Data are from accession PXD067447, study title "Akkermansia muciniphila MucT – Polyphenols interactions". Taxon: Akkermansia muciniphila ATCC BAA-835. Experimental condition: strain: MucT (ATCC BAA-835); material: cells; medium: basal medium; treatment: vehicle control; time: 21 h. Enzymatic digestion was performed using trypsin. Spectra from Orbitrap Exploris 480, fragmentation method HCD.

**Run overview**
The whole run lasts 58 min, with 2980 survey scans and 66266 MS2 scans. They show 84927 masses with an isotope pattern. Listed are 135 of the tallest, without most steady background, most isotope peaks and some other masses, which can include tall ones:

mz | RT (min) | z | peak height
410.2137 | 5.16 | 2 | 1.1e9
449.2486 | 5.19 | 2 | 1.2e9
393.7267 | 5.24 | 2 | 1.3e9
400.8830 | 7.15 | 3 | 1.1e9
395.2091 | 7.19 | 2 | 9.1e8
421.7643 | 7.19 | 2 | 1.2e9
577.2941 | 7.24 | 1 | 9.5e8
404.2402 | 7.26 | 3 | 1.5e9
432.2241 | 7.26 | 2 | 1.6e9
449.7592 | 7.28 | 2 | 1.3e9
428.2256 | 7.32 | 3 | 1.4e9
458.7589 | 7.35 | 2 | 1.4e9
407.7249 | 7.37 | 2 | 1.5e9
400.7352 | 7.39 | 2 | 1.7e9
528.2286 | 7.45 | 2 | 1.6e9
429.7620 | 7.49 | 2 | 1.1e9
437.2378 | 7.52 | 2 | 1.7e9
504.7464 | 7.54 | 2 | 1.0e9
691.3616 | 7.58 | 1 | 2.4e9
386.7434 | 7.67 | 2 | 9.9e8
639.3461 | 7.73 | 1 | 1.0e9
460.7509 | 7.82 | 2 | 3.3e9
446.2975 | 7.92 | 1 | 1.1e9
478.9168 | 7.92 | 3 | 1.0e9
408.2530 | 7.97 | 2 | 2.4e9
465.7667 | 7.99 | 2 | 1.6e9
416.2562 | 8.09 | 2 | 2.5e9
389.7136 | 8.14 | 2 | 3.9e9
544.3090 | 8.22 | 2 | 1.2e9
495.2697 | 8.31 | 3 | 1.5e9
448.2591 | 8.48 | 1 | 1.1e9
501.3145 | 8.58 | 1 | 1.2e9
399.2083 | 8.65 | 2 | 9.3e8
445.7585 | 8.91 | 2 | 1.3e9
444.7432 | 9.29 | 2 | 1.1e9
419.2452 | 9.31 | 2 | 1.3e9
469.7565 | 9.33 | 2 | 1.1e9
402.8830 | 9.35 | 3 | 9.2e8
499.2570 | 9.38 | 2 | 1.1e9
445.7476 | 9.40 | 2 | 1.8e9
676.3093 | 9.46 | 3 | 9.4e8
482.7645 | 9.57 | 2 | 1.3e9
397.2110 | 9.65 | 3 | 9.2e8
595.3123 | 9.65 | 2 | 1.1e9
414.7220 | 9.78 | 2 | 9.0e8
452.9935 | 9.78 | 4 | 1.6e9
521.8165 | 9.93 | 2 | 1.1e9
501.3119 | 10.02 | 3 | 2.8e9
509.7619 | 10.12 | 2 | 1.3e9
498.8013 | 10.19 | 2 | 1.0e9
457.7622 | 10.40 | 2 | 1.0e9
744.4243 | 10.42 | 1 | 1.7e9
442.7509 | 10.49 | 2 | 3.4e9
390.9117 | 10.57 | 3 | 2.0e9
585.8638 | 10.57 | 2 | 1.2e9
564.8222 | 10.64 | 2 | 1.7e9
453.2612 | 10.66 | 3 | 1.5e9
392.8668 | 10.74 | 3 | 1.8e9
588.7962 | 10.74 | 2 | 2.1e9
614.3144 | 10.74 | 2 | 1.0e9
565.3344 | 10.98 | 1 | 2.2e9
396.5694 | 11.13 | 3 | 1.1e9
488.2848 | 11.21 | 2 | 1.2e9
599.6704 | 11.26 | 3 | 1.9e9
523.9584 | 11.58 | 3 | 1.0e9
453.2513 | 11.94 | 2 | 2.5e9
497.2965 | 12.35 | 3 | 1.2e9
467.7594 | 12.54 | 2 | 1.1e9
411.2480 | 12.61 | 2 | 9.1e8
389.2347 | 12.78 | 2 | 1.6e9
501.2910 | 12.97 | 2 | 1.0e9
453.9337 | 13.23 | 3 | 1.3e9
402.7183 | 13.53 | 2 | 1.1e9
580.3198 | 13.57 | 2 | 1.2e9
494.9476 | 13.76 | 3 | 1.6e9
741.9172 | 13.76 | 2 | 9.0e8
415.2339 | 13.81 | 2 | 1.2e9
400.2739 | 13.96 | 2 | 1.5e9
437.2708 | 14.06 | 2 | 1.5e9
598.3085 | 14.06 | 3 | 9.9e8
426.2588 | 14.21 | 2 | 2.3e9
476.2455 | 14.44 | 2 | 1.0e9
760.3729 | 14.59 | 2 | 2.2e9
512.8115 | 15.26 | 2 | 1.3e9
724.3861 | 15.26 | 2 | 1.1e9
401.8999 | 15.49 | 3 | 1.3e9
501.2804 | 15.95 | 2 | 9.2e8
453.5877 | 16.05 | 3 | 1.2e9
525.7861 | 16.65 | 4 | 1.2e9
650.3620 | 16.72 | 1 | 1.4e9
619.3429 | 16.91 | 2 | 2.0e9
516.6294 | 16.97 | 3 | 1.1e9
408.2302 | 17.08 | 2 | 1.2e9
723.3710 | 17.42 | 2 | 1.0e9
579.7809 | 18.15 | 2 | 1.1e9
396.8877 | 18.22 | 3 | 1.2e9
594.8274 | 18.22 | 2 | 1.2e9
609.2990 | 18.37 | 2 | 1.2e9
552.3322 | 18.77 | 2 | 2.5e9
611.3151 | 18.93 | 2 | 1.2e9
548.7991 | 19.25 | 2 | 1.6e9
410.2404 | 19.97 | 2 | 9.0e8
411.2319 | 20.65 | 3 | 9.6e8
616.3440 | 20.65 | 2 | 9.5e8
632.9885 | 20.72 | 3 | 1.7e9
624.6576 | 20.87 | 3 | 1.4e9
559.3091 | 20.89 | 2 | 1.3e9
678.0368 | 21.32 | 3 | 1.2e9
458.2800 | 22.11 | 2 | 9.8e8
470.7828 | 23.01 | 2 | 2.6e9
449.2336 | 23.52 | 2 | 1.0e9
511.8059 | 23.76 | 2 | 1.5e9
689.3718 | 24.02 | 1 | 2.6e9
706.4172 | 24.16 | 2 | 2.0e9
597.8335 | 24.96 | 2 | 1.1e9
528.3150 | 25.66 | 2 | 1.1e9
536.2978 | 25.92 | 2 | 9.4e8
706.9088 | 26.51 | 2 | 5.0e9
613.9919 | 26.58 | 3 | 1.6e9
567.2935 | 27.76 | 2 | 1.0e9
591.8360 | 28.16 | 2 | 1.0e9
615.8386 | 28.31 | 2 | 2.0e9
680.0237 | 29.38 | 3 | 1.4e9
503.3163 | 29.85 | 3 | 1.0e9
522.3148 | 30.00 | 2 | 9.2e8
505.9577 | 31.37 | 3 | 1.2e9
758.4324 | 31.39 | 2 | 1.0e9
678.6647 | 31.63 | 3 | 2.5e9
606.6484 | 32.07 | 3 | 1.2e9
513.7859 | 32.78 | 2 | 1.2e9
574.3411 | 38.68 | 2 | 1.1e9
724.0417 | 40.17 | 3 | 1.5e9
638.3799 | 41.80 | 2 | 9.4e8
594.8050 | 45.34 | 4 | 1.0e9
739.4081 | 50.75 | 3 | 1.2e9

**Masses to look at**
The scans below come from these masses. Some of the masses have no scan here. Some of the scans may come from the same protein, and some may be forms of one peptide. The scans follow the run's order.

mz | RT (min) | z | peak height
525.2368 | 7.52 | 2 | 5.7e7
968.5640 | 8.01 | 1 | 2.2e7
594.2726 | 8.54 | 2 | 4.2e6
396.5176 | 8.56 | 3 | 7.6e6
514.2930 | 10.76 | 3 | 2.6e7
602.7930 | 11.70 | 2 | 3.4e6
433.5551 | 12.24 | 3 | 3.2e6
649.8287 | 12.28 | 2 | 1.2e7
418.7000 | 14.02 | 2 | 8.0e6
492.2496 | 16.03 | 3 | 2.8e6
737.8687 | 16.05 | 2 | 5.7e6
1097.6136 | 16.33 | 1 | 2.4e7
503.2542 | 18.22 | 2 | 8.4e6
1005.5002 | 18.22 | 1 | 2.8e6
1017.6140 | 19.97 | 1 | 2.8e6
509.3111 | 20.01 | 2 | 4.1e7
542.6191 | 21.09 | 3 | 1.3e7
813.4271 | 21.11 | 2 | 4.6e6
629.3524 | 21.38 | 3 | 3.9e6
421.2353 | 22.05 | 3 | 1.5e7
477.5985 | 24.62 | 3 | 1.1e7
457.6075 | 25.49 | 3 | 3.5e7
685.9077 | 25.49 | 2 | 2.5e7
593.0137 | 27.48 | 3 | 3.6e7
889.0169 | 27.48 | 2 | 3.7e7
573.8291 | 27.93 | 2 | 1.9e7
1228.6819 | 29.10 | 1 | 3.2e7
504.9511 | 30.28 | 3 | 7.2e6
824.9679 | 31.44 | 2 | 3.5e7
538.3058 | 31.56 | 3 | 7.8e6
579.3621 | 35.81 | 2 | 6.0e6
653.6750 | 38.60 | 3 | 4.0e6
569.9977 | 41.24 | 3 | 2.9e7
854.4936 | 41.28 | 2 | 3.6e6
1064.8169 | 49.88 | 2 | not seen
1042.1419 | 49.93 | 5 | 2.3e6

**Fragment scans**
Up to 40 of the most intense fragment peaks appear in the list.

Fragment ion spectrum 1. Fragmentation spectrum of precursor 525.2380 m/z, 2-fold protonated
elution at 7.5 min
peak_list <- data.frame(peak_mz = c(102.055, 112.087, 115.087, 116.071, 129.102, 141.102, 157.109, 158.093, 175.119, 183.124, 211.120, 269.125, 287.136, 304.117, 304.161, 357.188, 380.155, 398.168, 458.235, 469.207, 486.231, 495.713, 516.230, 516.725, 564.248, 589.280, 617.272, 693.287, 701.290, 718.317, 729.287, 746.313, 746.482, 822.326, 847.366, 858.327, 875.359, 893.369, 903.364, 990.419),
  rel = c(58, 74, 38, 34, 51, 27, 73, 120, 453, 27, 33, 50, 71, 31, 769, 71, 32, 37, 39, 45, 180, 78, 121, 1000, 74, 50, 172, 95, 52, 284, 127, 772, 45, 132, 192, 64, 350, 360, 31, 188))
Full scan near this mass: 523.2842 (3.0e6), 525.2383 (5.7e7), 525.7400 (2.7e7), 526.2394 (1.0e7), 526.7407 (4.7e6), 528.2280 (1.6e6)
Explained peaks: 102.055 imm E, 112.087 imm R-NH3, 157.109 y1-H2O, 158.093 y1-NH3, 175.119 y1, 211.120 b2-NH3, 287.136 y2-NH3, 304.161 y2, 357.188 b3, 458.235 a4, 469.207 b4-NH3, 486.231 b4, 516.230 parent-H2O++, 516.725 parent-NH3++, 564.248 y4, 589.280 a5, 617.272 b5, 693.287 y5, 718.317 a6, 729.287 b6-NH3, 746.313 b6, 822.326 y6, 847.366 a7, 858.327 b7-NH3, 875.359 b7, 893.369 y7
Match: RAEEMEER
Conf.: 99%
Next best: n/a

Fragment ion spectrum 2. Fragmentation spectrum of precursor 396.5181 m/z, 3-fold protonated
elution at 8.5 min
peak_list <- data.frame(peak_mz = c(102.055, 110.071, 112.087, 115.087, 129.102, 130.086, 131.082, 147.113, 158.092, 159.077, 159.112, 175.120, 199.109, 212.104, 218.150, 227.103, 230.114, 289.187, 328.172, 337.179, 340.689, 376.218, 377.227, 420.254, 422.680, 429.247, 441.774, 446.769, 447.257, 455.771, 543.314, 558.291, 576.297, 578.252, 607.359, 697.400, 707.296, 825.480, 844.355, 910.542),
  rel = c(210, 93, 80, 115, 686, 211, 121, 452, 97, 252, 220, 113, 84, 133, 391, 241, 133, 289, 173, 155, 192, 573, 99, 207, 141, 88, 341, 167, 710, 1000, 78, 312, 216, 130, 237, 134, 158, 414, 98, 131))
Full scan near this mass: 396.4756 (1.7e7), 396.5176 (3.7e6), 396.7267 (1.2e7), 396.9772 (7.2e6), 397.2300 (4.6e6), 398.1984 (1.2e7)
Explained peaks: 102.055 imm E, 110.071 imm H, 112.087 imm R-NH3, 158.092 y1-NH3, 175.120 y1, 422.680 y6++, 578.252 y4, 707.296 y5, 844.355 y6
Match: NKTHECNWR
Conf.: 90%
Next best: n/a

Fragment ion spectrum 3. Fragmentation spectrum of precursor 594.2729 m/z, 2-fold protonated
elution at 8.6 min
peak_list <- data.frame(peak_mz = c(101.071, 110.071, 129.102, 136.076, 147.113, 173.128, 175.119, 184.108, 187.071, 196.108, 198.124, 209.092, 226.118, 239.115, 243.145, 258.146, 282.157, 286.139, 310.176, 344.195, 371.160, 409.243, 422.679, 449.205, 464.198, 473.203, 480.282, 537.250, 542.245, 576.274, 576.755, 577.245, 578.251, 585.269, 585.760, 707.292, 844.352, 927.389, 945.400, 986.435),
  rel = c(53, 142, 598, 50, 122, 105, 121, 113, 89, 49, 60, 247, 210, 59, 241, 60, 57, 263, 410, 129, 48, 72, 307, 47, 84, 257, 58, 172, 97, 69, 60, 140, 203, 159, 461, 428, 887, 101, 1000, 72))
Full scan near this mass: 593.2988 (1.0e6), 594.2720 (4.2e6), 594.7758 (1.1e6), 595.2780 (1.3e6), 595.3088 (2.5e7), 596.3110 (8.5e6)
The same neutral mass as scan 2, at another charge and at about the same time. Shared peaks include that scan's y1, y4, y5, y6 and y6++.
Explained peaks: 110.071 imm H, 175.119 y1, 226.118 b2-NH3, 239.115 internal-TH, 243.145 b2, 344.195 b3, 422.679 y6++, 464.198 y7-H2O++, 473.203 y7++, 537.250 y8++, 578.251 y4, 585.269 parent-H2O++, 585.760 parent-NH3++, 707.292 y5, 844.352 y6, 927.389 y7-H2O, 945.400 y7
Match: NKTHECNWR
Conf.: 99%
Next best: n/a

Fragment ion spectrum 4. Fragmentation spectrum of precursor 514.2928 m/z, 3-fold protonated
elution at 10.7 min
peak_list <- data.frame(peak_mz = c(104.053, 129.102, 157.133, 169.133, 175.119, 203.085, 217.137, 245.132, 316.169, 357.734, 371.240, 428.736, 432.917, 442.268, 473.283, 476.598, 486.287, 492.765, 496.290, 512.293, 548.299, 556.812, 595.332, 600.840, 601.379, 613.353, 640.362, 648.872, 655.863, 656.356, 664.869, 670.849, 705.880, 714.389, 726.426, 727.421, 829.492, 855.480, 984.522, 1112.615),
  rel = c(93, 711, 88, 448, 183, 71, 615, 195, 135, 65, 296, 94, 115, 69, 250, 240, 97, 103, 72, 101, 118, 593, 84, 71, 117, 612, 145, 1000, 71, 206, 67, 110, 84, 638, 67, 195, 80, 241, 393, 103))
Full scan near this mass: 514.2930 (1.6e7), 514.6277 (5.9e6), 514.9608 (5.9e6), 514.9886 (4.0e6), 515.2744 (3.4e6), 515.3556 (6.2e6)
Explained peaks: 104.053 imm M, 175.119 y1, 203.085 internal-MA, 217.137 a2, 245.132 b2, 316.169 b3, 371.240 y3, 432.917 y12+++, 442.268 internal-ALKE, 476.598 y13+++, 492.765 y9++, 548.299 y10-NH3++, 556.812 y10++, 613.353 y11++, 640.362 y12-NH3++, 648.872 y12++, 705.880 y13-NH3++, 714.389 y13++, 727.421 y7, 855.480 y8, 984.522 y9, 1112.615 y10
Match: IMALKEQNGGKPVR
Conf.: 99%
Next best: n/a
Another precursor seems to contribute: VRQGATLQENKDIKGQIR, charge 4, m/z 514.29; its peaks: 473.283 y4, 512.293 b5, 601.379 y5, 726.426 b7, 829.492 y7

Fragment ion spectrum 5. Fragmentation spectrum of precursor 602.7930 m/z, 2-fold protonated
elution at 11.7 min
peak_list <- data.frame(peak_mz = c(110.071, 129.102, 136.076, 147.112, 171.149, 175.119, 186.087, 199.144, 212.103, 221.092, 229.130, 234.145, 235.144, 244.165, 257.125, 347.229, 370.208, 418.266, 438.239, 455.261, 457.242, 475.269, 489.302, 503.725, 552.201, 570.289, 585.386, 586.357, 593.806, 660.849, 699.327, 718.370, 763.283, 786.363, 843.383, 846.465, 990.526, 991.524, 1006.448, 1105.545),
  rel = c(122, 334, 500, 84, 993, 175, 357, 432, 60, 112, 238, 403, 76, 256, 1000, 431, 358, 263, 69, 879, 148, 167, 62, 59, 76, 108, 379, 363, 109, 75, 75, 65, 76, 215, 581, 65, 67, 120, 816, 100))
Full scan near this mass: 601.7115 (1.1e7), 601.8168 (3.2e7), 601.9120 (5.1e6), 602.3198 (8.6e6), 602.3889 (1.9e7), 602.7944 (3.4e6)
Explained peaks: 129.102 y1-H2O, 136.076 imm Y, 147.112 y1, 171.149 a2, 199.144 b2, 212.103 internal-PN, 221.092 internal-YG, 244.165 y2, 438.239 y4-NH3, 455.261 y4, 503.725 y9++, 570.289 y5, 699.327 y6, 786.363 y7, 843.383 y8, 1006.448 y9
Match: VVYGSEDPNPK
Conf.: 90%
Next best: n/a

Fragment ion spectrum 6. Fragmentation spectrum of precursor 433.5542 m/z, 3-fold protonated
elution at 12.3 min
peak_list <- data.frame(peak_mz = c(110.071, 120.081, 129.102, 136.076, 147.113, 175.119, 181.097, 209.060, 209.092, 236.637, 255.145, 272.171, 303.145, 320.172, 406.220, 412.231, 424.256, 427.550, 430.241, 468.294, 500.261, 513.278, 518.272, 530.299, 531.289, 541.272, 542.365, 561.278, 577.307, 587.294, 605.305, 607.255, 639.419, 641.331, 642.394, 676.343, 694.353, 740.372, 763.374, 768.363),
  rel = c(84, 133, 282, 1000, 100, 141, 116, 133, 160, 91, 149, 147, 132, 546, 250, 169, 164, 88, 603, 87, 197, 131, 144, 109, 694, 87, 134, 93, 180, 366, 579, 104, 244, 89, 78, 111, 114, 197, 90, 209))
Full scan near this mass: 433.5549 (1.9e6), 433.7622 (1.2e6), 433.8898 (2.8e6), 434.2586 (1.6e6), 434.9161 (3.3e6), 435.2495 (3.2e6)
Explained peaks: 136.076 imm Y, 175.119 y1, 255.145 y2-NH3, 272.171 y2, 303.145 b2-NH3, 320.172 b2, 412.231 y4-H2O, 427.550 parent-H2O+++, 430.241 y4, 500.261 b4-H2O, 513.278 y5-H2O, 518.272 b4, 531.289 y5, 577.307 a5, 587.294 b5-H2O, 605.305 b5, 676.343 y6-H2O, 694.353 y6, 740.372 a6, 763.374 y7-H2O, 768.363 b6
Match: RYPTSYTGTPR
Conf.: 99%
Next best: n/a

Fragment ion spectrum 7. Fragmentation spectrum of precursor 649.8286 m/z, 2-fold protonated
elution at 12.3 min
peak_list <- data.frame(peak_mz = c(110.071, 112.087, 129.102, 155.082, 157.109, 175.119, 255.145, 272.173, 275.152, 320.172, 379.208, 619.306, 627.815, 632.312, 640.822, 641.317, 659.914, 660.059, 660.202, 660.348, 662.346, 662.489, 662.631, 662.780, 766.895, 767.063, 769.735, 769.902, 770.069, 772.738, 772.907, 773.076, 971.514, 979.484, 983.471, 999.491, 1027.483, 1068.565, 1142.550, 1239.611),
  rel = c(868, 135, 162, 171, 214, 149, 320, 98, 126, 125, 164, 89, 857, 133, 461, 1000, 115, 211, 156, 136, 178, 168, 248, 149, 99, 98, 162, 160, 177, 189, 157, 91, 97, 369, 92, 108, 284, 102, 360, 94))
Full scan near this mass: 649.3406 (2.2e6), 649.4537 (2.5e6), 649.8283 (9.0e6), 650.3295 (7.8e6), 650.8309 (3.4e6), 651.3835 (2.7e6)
Same neutral mass as scan 6, in a different charge state and at about the same time. The peaks in common include scan 6's b2, y1 and y2.
Explained peaks: 112.087 imm R-NH3, 157.109 y1-H2O, 175.119 y1, 255.145 y2-NH3, 272.173 y2, 320.172 b2, 640.822 parent-H2O++, 641.317 parent-NH3++, 979.484 y9, 999.491 a9, 1027.483 b9, 1142.550 y10
Match: RYPTSYTGTPR
Conf.: 90%
Next best: n/a

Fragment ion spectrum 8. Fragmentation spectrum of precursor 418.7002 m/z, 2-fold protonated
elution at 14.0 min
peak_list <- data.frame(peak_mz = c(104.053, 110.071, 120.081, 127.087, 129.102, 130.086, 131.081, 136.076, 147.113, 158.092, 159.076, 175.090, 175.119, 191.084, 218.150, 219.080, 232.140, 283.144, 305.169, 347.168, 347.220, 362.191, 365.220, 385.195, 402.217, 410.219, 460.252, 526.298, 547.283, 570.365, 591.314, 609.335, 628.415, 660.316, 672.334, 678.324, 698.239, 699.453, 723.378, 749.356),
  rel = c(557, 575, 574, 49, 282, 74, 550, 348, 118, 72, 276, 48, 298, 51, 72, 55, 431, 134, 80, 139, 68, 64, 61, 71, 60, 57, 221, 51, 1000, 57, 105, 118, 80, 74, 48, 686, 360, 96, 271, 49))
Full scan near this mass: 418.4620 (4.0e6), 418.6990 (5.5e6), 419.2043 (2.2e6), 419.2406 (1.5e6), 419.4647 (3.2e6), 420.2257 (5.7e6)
Explained peaks: 104.053 imm M, 131.081 a2, 158.092 y1-NH3, 159.076 b2, 175.119 y1, 191.084 internal-MS-CO, 219.080 internal-MS, 232.140 y2, 347.168 y3, 460.252 y4, 547.283 y5, 660.316 y6-H2O, 678.324 y6, 749.356 y7
Match: SAMSLDGR
Conf.: 99%
Next best: n/a

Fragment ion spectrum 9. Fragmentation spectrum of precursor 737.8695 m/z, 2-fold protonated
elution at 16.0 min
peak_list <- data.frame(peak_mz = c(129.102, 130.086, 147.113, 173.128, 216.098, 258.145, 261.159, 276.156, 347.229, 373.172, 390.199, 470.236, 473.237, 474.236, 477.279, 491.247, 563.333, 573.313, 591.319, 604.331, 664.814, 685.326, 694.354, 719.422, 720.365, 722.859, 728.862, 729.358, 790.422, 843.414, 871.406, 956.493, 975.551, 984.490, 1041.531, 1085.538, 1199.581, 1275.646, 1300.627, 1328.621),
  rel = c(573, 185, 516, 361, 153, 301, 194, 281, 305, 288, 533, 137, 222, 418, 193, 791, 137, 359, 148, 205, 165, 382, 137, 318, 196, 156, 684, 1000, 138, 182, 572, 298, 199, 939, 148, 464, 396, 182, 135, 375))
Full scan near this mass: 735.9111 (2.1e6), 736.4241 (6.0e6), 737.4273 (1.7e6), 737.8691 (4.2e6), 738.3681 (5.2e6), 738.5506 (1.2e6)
Explained peaks: 129.102 y1-H2O, 130.086 y1-NH3, 147.113 y1, 216.098 internal-SQ, 258.145 y2-H2O, 276.156 y2, 373.172 y3-NH3, 390.199 y3, 470.236 b4, 473.237 y4-H2O, 491.247 y4, 604.331 y5, 664.814 b11++, 685.326 b6, 694.354 y11++, 728.862 parent-H2O++, 729.358 parent-NH3++, 843.414 a7, 871.406 b7, 956.493 a8, 984.490 b8, 1085.538 b9, 1199.581 b10, 1300.627 a11, 1328.621 b11
Match: SPERSQWLTNEK
Conf.: 99%
Next best: n/a

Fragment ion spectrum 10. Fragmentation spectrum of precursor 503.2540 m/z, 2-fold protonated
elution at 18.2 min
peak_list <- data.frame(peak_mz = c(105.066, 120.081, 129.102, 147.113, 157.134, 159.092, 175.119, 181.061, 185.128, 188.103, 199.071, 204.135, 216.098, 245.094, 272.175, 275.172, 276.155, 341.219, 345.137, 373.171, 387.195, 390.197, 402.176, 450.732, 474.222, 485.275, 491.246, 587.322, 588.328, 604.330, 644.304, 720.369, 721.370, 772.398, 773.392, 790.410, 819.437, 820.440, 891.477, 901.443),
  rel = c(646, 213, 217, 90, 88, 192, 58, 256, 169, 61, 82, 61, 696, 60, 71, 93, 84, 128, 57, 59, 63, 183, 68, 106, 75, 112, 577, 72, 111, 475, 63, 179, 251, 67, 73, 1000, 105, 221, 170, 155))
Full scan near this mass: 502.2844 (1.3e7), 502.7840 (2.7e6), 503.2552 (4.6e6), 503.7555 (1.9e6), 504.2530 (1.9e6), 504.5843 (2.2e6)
Compared with scan 9, this peptide measures about 469.23 Da lighter. Recurring here: scan 9's y1, y2, y3, y4 and y5. Shifted by that mass: scan 9's b6 to 216.098 (b2 here), b7 to 402.176 (b3 here).
Explained peaks: 129.102 y1-H2O, 147.113 y1, 159.092 imm W, 188.103 a2, 199.071 b2-NH3, 216.098 b2, 276.155 y2, 373.171 y3-NH3, 387.195 y6-NH3++, 390.197 y3, 402.176 b3, 450.732 y7-H2O++, 474.222 y4-NH3, 491.246 y4, 604.330 y5, 772.398 y6-H2O, 790.410 y6, 901.443 y7-NH3
Match: SQWLTNEK
Conf.: 99%
Next best: n/a

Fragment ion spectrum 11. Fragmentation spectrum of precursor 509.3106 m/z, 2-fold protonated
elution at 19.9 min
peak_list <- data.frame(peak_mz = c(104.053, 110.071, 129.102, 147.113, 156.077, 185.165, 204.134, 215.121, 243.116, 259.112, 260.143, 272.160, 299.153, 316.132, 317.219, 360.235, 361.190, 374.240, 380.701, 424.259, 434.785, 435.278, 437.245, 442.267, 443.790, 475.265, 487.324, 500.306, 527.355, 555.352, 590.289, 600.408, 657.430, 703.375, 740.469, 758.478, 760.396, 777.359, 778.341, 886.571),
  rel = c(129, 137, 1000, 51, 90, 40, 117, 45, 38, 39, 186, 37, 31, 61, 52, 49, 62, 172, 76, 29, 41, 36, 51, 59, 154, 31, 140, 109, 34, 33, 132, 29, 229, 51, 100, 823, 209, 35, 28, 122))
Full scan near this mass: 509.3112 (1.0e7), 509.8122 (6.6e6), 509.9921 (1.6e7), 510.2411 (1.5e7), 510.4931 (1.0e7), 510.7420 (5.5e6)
Explained peaks: 104.053 imm M, 129.102 y1-H2O, 147.113 y1, 204.134 y2, 243.116 b2-NH3, 260.143 b2, 272.160 internal-TGI, 317.219 y3, 361.190 b3, 374.240 y4, 434.785 y9-H2O++, 435.278 y9-NH3++, 443.790 y9++, 487.324 y5, 500.306 parent-H2O++, 600.408 y6, 657.430 y7, 740.469 y8-H2O, 758.478 y8, 886.571 y9
Match: MKTGIIGLGK
Conf.: 99%
Next best: n/a

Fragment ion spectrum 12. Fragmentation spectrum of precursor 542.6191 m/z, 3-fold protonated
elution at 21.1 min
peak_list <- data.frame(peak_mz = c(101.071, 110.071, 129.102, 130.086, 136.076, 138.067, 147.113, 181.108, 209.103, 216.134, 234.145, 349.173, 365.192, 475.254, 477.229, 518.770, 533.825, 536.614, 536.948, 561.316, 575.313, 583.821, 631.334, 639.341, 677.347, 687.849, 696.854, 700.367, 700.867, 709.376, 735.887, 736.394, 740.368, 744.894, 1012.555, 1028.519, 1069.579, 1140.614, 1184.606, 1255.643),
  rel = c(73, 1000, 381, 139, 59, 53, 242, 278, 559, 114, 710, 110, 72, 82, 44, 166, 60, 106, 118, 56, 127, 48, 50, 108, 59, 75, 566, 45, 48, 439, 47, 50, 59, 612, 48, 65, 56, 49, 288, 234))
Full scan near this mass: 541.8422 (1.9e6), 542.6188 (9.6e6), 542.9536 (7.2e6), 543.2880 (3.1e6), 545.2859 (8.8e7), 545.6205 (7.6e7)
Explained peaks: 101.071 imm Q, 110.071 imm H, 129.102 y1-H2O, 130.086 y1-NH3, 147.113 y1, 181.108 a2, 209.103 b2, 216.134 y2-H2O, 234.145 y2, 349.173 y3, 365.192 b4, 475.254 b8++, 477.229 y4, 518.770 b9++, 536.614 parent-H2O+++, 536.948 parent-NH3+++, 575.313 b10++, 631.334 y10++, 639.341 b11++, 677.347 y6, 687.849 b12-H2O++, 696.854 b12++, 700.367 y12-H2O++, 700.867 y12-NH3++, 709.376 y12++, 735.887 y13-H2O++, 736.394 y13-H2O++ isotope, 740.368 b13++, 744.894 y13++
Match: HAGVWRIESIQDSK
Conf.: 99%
Next best: n/a

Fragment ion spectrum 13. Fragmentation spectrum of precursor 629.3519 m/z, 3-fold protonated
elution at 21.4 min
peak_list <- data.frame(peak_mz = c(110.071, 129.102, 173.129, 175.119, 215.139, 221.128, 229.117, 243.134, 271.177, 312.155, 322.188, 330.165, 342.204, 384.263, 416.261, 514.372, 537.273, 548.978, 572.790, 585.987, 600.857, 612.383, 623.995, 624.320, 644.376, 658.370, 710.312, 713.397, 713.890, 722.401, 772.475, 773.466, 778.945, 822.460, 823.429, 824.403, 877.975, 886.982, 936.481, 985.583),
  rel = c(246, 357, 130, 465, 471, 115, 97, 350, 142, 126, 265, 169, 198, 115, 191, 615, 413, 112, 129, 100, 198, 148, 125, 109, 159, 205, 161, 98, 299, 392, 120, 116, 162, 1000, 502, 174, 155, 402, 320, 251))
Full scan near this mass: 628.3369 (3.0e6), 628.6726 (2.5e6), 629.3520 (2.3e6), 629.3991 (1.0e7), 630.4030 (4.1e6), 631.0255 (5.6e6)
Explained peaks: 175.119 y1, 215.139 a2, 229.117 internal-LD, 243.134 b2, 312.155 b3-H2O, 330.165 b3, 342.204 internal-LDL, 416.261 y3, 600.857 y11++, 644.376 y5, 658.370 y12++, 713.397 y13-H2O++, 713.890 y13-NH3++, 722.401 y13++, 772.475 y6, 778.945 y14++, 822.460 y15++, 877.975 y16-H2O++, 886.982 y16++, 985.583 y9
Match: IESIQDSKGGVKLDLQR
Conf.: 99%
Next best: n/a

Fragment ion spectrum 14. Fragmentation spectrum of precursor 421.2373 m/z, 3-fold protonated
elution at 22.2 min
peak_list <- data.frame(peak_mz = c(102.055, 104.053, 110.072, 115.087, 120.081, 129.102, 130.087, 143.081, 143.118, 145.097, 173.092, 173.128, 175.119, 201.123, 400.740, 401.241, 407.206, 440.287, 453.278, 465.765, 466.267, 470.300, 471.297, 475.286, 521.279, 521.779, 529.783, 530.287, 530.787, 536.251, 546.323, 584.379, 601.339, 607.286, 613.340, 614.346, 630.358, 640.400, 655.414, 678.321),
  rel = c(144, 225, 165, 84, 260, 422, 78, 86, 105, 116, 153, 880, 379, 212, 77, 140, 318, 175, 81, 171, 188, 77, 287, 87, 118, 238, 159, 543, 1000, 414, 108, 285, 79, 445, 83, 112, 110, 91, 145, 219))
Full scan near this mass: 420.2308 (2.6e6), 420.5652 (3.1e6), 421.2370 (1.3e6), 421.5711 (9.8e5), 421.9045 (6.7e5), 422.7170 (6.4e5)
Explained peaks: 102.055 imm E, 104.053 imm M, 175.119 y1, 407.206 y3, 453.278 b5-H2O, 471.297 b5, 536.251 y4, 584.379 b6, 607.286 y5, 655.414 b7, 678.321 y6
Match: KTALGLAAETMR
Conf.: 99%
Next best: n/a

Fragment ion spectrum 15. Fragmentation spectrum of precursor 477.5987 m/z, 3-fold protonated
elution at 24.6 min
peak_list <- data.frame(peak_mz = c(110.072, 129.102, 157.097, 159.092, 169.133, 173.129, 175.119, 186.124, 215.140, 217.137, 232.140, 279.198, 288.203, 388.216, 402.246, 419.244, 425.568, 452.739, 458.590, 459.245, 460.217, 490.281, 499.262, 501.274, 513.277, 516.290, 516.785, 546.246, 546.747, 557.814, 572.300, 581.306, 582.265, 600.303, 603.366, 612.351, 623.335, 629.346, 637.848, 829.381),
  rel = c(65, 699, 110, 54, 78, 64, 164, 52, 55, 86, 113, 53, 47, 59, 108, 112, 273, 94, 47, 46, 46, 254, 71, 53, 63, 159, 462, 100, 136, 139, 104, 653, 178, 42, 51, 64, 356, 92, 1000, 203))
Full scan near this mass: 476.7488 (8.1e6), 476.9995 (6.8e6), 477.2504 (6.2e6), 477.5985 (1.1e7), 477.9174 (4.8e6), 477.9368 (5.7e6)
Explained peaks: 129.102 a2, 157.097 b2, 175.119 y1, 279.198 y4++, 288.203 y2, 388.216 y6++, 425.568 y10+++, 452.739 y7++, 458.590 y11+++, 516.785 y8++, 572.300 b10++, 581.306 y9++, 637.848 y10++
Match: GVLEKECDRLIR
Conf.: 99%
Next best: n/a
Another precursor seems to contribute: NRELSNDLAIMR, charge 3, m/z 477.92; its peaks: 419.244 y3, 490.281 y4, 513.277 b4, 603.366 y5, 829.381 b7

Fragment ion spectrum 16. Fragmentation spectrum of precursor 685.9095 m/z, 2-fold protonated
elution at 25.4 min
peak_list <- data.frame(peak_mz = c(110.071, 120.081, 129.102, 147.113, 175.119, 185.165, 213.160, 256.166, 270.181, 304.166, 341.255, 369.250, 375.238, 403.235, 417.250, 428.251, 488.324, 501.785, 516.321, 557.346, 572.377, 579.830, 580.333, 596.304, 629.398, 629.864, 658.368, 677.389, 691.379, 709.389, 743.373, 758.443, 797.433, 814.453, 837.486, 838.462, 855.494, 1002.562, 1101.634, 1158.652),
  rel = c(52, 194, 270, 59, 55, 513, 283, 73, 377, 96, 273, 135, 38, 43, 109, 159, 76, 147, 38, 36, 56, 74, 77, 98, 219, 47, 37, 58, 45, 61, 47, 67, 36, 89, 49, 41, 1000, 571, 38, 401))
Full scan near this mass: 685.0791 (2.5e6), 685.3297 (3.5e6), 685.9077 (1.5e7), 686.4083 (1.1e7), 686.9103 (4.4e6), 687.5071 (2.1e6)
Explained peaks: 120.081 imm F, 129.102 y1-H2O, 147.113 y1, 185.165 a2, 213.160 b2, 256.166 internal-VGV, 270.181 b3, 304.166 internal-GVF, 341.255 a4, 369.250 b4, 403.235 internal-VGVF, 428.251 y8++, 488.324 a5, 501.785 y9++, 516.321 b5, 572.377 y5, 579.830 y11++, 580.333 y11++ isotope, 596.304 internal-PEGPSK, 629.398 y6, 677.389 parent-NH3++, 758.443 y7, 837.486 y8-H2O, 838.462 y8-NH3, 855.494 y8, 1002.562 y9, 1101.634 y10, 1158.652 y11
Match: LVGVFPEGPSKLK
Conf.: 99%
Next best: n/a

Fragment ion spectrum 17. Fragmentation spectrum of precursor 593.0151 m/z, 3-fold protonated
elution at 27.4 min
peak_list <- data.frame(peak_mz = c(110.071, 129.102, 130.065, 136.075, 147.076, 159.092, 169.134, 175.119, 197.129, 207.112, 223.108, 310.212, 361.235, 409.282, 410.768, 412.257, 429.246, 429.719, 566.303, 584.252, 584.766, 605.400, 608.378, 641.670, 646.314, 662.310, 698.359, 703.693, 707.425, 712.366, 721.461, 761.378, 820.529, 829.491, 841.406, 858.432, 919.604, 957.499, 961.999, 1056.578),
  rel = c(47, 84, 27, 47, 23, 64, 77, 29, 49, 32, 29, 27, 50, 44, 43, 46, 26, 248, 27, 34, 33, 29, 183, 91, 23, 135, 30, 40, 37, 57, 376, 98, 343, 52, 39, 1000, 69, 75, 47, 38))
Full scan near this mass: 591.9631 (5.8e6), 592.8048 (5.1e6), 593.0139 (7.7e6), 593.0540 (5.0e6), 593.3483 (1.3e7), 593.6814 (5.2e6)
Explained peaks: 147.076 y1, 169.134 internal-PV-CO, 197.129 internal-PV, 310.212 internal-PVL, 361.235 b7++, 409.282 internal-VPVL, 410.768 b8++, 412.257 b4, 429.719 y7++, 605.400 internal-PVPVLV, 608.378 b6, 662.310 y5, 712.366 internal-PVTREE, 721.461 b7, 761.378 y6, 820.529 b8, 841.406 y7-NH3, 858.432 y7, 919.604 b9, 957.499 y8, 1056.578 y9
Match: KSPVPVLVVPVTREEQ
Conf.: 99%
Next best: n/a

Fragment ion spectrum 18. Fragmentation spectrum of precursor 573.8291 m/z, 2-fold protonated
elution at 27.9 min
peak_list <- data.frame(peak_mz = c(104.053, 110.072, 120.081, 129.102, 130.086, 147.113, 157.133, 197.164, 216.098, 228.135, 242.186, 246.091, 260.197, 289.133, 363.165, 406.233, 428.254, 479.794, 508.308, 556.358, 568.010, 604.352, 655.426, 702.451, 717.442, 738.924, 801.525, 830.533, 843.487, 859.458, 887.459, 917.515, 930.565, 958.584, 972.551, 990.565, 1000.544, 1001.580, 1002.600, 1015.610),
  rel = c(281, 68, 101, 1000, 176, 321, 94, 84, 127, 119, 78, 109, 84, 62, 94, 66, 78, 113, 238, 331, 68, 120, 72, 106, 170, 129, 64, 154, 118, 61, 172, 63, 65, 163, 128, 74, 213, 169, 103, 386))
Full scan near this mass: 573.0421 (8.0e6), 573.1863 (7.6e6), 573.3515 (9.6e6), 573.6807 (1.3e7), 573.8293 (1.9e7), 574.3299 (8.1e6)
Explained peaks: 104.053 imm M, 129.102 y1-H2O, 130.086 y1-NH3, 147.113 y1, 242.186 y2-H2O, 246.091 b3, 260.197 y2, 479.794 y9++, 508.308 y10++, 717.442 y6, 830.533 y7, 859.458 a9, 887.459 b9, 958.584 y9, 972.551 a10, 1000.544 b10, 1015.610 y10
Match: MGGALLRGMLK
Conf.: 99%
Next best: n/a
Another precursor seems to contribute: GAVVNASEFGMVPGVRK, charge 3, m/z 573.31; its peaks: 228.135 b3, 556.358 y5, 655.426 y6, 843.487 y8

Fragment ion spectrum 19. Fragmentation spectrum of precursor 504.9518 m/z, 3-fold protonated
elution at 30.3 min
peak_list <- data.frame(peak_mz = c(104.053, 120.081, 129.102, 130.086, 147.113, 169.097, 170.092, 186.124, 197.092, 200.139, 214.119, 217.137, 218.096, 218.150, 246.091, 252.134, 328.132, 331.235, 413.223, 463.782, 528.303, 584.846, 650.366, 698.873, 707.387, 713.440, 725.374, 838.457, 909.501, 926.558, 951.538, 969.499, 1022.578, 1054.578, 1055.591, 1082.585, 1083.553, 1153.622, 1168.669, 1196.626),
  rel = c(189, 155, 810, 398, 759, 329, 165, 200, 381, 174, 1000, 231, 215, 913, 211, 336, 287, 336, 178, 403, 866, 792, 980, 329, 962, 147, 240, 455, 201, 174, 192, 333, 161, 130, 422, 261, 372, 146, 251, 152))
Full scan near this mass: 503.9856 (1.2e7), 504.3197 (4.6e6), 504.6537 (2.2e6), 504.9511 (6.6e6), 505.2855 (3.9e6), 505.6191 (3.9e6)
Explained peaks: 104.053 imm M, 129.102 y1-H2O, 130.086 y1-NH3, 147.113 y1, 186.124 a2, 197.092 b2-NH3, 200.139 y2-H2O, 214.119 b2, 218.096 internal-NM-CO, 218.150 y2, 246.091 internal-NM, 328.132 b3-NH3, 331.235 y3, 463.782 y8++, 528.303 y9++, 584.846 y10++, 650.366 y11++, 698.873 y12-NH3++, 707.387 y12++, 713.440 y6, 926.558 y8, 1055.591 y9
Match: VNMLEGRPWVIAK
Conf.: 99%
Next best: n/a

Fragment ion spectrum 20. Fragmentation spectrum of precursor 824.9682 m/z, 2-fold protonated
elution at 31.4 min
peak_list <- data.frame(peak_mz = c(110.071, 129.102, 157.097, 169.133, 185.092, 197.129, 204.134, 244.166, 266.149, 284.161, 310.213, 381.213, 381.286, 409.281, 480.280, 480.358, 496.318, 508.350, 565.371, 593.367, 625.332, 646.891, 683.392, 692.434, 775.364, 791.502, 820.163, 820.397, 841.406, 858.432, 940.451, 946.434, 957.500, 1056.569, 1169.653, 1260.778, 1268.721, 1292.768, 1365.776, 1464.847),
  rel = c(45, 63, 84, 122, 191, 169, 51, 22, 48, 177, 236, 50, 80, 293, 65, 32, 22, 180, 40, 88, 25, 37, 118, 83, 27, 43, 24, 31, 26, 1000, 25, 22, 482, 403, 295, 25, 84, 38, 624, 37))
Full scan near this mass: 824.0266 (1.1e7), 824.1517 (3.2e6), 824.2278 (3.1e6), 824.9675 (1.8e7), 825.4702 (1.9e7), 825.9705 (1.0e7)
Relative to scan 17, the neutral mass is about 128.10 Da lighter. The peaks in common include that scan's y7, y8 and y9. Shifted by that mass: scan 17's b4 to 284.161 (b3 here), b6 to 480.280 (b5 here), b7 to 593.367 (b6 here), b8 to 692.434 (b7 here), b9 to 791.502 (b8 here).
Explained peaks: 157.097 a2, 169.133 internal-PV-CO, 185.092 b2, 197.129 internal-PV, 266.149 b3-H2O, 284.161 b3, 310.213 internal-PVL, 381.213 b4, 409.281 internal-VPVL, 480.280 b5, 508.350 internal-PVLVV, 565.371 a6, 593.367 b6, 683.392 y12++, 692.434 b7, 791.502 b8, 841.406 y7-NH3, 858.432 y7, 957.500 y8, 1056.569 y9, 1169.653 y10, 1268.721 y11, 1365.776 y12, 1464.847 y13
Match: SPVPVLVVPVTREEQ
Conf.: 99%
Next best: n/a

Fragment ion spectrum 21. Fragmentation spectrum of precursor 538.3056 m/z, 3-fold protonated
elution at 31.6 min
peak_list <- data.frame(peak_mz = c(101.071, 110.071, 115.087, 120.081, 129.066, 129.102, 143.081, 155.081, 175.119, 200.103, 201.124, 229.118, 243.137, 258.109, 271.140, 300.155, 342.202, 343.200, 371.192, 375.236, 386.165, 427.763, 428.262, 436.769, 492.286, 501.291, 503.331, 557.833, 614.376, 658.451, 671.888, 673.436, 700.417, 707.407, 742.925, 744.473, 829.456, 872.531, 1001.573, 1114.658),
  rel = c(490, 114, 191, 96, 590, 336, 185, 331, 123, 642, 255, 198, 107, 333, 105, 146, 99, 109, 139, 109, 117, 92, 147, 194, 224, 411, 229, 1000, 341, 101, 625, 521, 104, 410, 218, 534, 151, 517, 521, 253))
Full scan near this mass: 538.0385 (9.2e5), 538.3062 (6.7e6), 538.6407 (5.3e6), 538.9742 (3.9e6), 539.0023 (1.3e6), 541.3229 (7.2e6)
Explained peaks: 101.071 a2, 115.087 internal-AA-CO, 129.066 b2, 143.081 internal-AA, 175.119 y1, 200.103 b3, 201.124 internal-VT, 229.118 internal-DI, 258.109 internal-EQ, 271.140 b4, 300.155 internal-ADI, 342.202 internal-DIL, 371.192 internal-LEQ, 375.236 y3, 386.165 b5, 427.763 y8-H2O++, 436.769 y8++, 492.286 y9-H2O++, 501.291 y9++, 503.331 y4, 557.833 y10++, 614.376 y11++, 671.888 y12++, 673.436 y6, 707.407 y13++, 742.925 y14++, 744.473 y7, 872.531 y8, 1001.573 y9, 1114.658 y10
Match: GAAADILEQAGIKVTR
Conf.: 99%
Next best: n/a

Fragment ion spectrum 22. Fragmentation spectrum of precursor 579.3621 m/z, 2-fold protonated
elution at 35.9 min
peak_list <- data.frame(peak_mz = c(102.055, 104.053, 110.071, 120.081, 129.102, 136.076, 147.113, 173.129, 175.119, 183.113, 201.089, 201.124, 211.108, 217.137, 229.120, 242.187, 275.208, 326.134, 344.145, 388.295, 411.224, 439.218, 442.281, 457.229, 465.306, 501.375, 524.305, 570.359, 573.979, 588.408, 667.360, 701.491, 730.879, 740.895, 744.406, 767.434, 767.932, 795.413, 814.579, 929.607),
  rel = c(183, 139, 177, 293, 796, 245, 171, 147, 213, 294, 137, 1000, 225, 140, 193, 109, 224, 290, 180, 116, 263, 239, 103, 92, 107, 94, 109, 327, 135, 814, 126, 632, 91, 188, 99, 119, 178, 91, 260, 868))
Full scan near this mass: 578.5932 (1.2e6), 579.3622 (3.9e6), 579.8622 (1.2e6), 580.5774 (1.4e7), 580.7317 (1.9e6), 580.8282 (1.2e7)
Explained peaks: 102.055 a1, 129.102 y1-H2O, 147.113 y1, 201.124 a2, 211.108 b2-H2O, 229.120 b2, 242.187 internal-LK, 275.208 y2, 326.134 b3-H2O, 344.145 b3, 388.295 y3, 439.218 b4-H2O, 457.229 b4, 465.306 y8++, 501.375 y4, 570.359 parent-H2O++, 588.408 y5, 701.491 y6, 814.579 y7, 929.607 y8
Match: EVDLISLLKK
Conf.: 99%
Next best: n/a

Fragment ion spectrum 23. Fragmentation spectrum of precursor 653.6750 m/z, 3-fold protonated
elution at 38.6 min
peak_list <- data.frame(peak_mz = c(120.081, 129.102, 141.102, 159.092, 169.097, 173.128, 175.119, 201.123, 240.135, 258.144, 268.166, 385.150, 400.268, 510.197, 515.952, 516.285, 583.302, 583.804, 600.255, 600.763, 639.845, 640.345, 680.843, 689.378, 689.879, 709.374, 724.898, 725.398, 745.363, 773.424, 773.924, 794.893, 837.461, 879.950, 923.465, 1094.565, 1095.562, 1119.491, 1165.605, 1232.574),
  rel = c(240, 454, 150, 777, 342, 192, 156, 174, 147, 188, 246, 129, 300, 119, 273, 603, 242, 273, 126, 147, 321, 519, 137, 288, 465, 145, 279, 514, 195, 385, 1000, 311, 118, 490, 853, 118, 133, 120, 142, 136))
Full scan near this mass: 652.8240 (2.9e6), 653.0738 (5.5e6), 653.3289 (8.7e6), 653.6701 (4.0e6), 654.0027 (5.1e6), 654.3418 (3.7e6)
Explained peaks: no assignments
Match: none found

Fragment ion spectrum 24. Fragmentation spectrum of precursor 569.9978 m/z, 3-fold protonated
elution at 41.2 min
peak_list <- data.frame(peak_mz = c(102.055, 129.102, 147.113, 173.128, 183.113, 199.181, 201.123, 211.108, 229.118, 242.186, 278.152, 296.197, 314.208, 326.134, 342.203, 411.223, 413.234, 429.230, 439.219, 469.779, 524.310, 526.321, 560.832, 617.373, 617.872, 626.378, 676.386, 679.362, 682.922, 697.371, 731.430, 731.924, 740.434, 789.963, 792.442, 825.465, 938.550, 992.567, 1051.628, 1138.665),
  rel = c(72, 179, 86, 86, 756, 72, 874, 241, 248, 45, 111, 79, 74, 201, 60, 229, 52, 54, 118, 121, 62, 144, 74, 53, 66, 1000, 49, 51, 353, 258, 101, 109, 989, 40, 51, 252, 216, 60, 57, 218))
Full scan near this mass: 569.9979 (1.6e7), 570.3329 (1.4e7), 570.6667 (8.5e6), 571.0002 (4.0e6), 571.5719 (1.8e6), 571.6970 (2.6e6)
Against scan 22, the neutral mass is about 550.26 Da heavier. Shared peaks include that scan's b2 and y1. Shifted by that mass, divided by the ion's charge: scan 22's y2 to 825.465 (y6 here), y3 to 938.550 (y7 here), y4 to 1051.628 (y8 here), y5 to 1138.665 (y9 here), y8++ to 740.434 (y12++ here).
Explained peaks: 102.055 a1, 129.102 y1-H2O, 147.113 y1, 201.123 a2, 211.108 b2-H2O, 229.118 b2, 242.186 internal-LK, 278.152 y2, 296.197 internal-LIS-H2O, 314.208 internal-LIS, 326.134 b3-H2O, 342.203 internal-DLI, 413.234 y6++, 439.219 b4-H2O, 469.779 y7++, 526.321 y8++, 560.832 y9-H2O++, 617.373 y10-H2O++, 617.872 y10-H2O++ isotope, 626.378 y10++, 682.922 y11++, 697.371 y5, 731.430 y12-H2O++, 731.924 y12-NH3++, 740.434 y12++, 789.963 y13++, 825.465 y6, 938.550 y7, 1051.628 y8, 1138.665 y9
Match: EVDLISLLKKYQMK
Conf.: 99%
Next best: n/a

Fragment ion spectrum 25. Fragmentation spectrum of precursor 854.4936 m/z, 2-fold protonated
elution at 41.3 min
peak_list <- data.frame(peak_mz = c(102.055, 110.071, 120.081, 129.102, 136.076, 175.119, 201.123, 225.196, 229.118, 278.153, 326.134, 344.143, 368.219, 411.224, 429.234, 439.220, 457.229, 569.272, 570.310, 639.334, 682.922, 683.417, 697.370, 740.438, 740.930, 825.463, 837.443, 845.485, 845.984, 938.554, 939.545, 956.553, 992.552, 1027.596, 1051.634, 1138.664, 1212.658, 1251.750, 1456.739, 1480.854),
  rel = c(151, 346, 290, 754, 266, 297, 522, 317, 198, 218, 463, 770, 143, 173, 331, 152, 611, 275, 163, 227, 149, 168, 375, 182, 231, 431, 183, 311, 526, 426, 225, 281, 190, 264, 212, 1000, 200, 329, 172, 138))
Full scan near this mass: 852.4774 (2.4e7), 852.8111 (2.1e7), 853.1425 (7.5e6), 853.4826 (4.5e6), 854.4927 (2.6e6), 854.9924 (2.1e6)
The same neutral mass as scan 24, at another charge and at about the same time. Shared peaks include that scan's y2, y5, y6, y7, y8, y9, y11++ and y12++.
Explained peaks: 102.055 a1, 129.102 y1-H2O, 136.076 imm Y, 201.123 a2, 229.118 b2, 278.153 y2, 326.134 b3-H2O, 344.143 b3, 429.234 a4, 439.220 b4-H2O, 457.229 b4, 569.272 y4, 570.310 b5, 639.334 b6-H2O, 682.922 y11++, 697.370 y5, 740.438 y12++, 825.463 y6, 845.485 parent-H2O++, 845.984 parent-NH3++, 938.554 y7, 1051.634 y8, 1138.664 y9, 1251.750 y10
Match: EVDLISLLKKYQMK
Conf.: 99%
Next best: n/a

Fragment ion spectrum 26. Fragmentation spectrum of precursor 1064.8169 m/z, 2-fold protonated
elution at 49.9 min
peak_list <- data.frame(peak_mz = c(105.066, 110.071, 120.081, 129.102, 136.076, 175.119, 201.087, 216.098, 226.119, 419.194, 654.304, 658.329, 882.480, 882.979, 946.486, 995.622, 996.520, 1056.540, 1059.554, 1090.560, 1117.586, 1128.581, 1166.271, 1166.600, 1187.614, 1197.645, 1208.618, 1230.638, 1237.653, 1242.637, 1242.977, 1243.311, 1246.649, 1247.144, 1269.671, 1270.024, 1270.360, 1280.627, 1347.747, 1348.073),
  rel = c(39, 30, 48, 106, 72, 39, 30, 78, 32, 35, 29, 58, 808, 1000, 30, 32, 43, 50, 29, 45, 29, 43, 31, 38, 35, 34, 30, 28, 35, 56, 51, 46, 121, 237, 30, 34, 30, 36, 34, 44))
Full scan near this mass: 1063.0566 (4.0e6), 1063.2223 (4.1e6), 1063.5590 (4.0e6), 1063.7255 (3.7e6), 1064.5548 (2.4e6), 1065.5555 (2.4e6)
Explained peaks: no assignments
Match: unidentified

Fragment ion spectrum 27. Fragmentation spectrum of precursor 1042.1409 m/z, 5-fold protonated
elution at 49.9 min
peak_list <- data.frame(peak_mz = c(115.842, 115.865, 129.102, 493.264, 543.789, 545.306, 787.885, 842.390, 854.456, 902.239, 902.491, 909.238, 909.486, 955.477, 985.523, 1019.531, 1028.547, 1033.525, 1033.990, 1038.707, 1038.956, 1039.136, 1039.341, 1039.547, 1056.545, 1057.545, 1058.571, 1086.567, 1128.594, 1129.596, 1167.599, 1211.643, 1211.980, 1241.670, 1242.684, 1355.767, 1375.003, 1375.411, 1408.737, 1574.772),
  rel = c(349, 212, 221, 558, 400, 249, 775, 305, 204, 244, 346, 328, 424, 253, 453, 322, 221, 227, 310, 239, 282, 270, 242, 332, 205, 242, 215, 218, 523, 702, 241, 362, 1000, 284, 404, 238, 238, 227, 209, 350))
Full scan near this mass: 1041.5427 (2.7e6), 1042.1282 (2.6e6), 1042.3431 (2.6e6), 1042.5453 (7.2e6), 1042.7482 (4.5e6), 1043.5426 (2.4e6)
Explained peaks: no assignments
Match: no confident match

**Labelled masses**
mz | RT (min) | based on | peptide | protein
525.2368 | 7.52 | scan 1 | RAEEMEER | proC
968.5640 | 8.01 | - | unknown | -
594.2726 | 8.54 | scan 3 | NKTHECNWR | HNH Cas9-type domain-containing protein (B2UP49)
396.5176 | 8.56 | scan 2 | NKTHECNWR | HNH Cas9-type domain-containing protein (B2UP49)
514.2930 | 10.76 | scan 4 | IMALKEQNGGKPVR | HNH Cas9-type domain-containing protein (B2UP49)
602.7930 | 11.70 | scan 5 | VVYGSEDPNPK | Riboflavin biosynthesis protein RibD (B2UQB1)
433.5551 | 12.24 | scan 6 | RYPTSYTGTPR | HNH Cas9-type domain-containing protein (B2UP49)
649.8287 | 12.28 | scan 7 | RYPTSYTGTPR | HNH Cas9-type domain-containing protein (B2UP49)
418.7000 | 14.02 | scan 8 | SAMSLDGR | Riboflavin biosynthesis protein RibD (B2UQB1)
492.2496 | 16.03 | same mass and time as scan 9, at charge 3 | SPERSQWLTNEK | Riboflavin biosynthesis protein RibD (B2UQB1)
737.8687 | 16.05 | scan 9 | SPERSQWLTNEK | Riboflavin biosynthesis protein RibD (B2UQB1)
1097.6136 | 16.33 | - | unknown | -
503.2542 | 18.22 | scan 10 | SQWLTNEK | Riboflavin biosynthesis protein RibD (B2UQB1)
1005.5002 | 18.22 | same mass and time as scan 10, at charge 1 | SQWLTNEK | Riboflavin biosynthesis protein RibD (B2UQB1)
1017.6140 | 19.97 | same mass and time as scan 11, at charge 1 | MKTGIIGLGK | proC
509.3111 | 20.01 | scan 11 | MKTGIIGLGK | proC
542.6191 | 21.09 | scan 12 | HAGVWRIESIQDSK | HNH Cas9-type domain-containing protein (B2UP49)
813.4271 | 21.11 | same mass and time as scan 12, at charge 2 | HAGVWRIESIQDSK | HNH Cas9-type domain-containing protein (B2UP49)
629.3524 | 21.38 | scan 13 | IESIQDSKGGVKLDLQR | HNH Cas9-type domain-containing protein (B2UP49)
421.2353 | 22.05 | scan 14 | KTALGLAAETMR | proC
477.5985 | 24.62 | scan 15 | GVLEKECDRLIR | Riboflavin biosynthesis protein RibD (B2UQB1)
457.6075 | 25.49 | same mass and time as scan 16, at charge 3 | LVGVFPEGPSKLK | HNH Cas9-type domain-containing protein (B2UP49)
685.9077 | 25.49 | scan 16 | LVGVFPEGPSKLK | HNH Cas9-type domain-containing protein (B2UP49)
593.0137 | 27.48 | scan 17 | KSPVPVLVVPVTREEQ | Universal stress protein (B2ULC7)
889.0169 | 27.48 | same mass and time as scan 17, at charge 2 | KSPVPVLVVPVTREEQ | Universal stress protein (B2ULC7)
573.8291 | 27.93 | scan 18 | MGGALLRGMLK | proC
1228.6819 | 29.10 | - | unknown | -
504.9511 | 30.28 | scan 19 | VNMLEGRPWVIAK | Riboflavin biosynthesis protein RibD (B2UQB1)
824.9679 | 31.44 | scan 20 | SPVPVLVVPVTREEQ | Universal stress protein (B2ULC7)
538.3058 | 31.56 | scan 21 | GAAADILEQAGIKVTR | Riboflavin biosynthesis protein RibD (B2UQB1)
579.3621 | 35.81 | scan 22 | EVDLISLLKK | HNH Cas9-type domain-containing protein (B2UP49)
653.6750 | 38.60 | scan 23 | unknown | -
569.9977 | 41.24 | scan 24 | EVDLISLLKKYQMK | HNH Cas9-type domain-containing protein (B2UP49)
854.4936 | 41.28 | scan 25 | EVDLISLLKKYQMK | HNH Cas9-type domain-containing protein (B2UP49)
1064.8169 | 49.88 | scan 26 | unknown | -
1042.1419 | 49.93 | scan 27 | unknown | -

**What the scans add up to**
- Scans 1, 11, 14 and 18: 4 peptides of Pyrroline-5-carboxylate reductase (proC, B2UP30). These scans cover residues 1-21, 197-208 and 261-268 of its 268 residues.
- Scans 2, 3, 4, 6, 7, 12, 13, 16, 22, 24 and 25: 8 peptides of HNH Cas9-type domain-containing protein (Amuc_2010, B2UP49). These scans cover residues 963-975, 1007-1020, 1038-1060 and 1068-1101 of its 1101 residues.
- Scans 5, 8, 9, 10, 15, 19 and 21: 7 peptides of Riboflavin biosynthesis protein RibD (Amuc_0813, B2UQB1). These scans cover residues 110-120, 123-150, 154-174 and 178-189 of its 356 residues.
- Scans 17 and 20: 2 peptides of Universal stress protein (Amuc_0071, B2ULC7). These scans cover residues 141-156 of its 156 residues.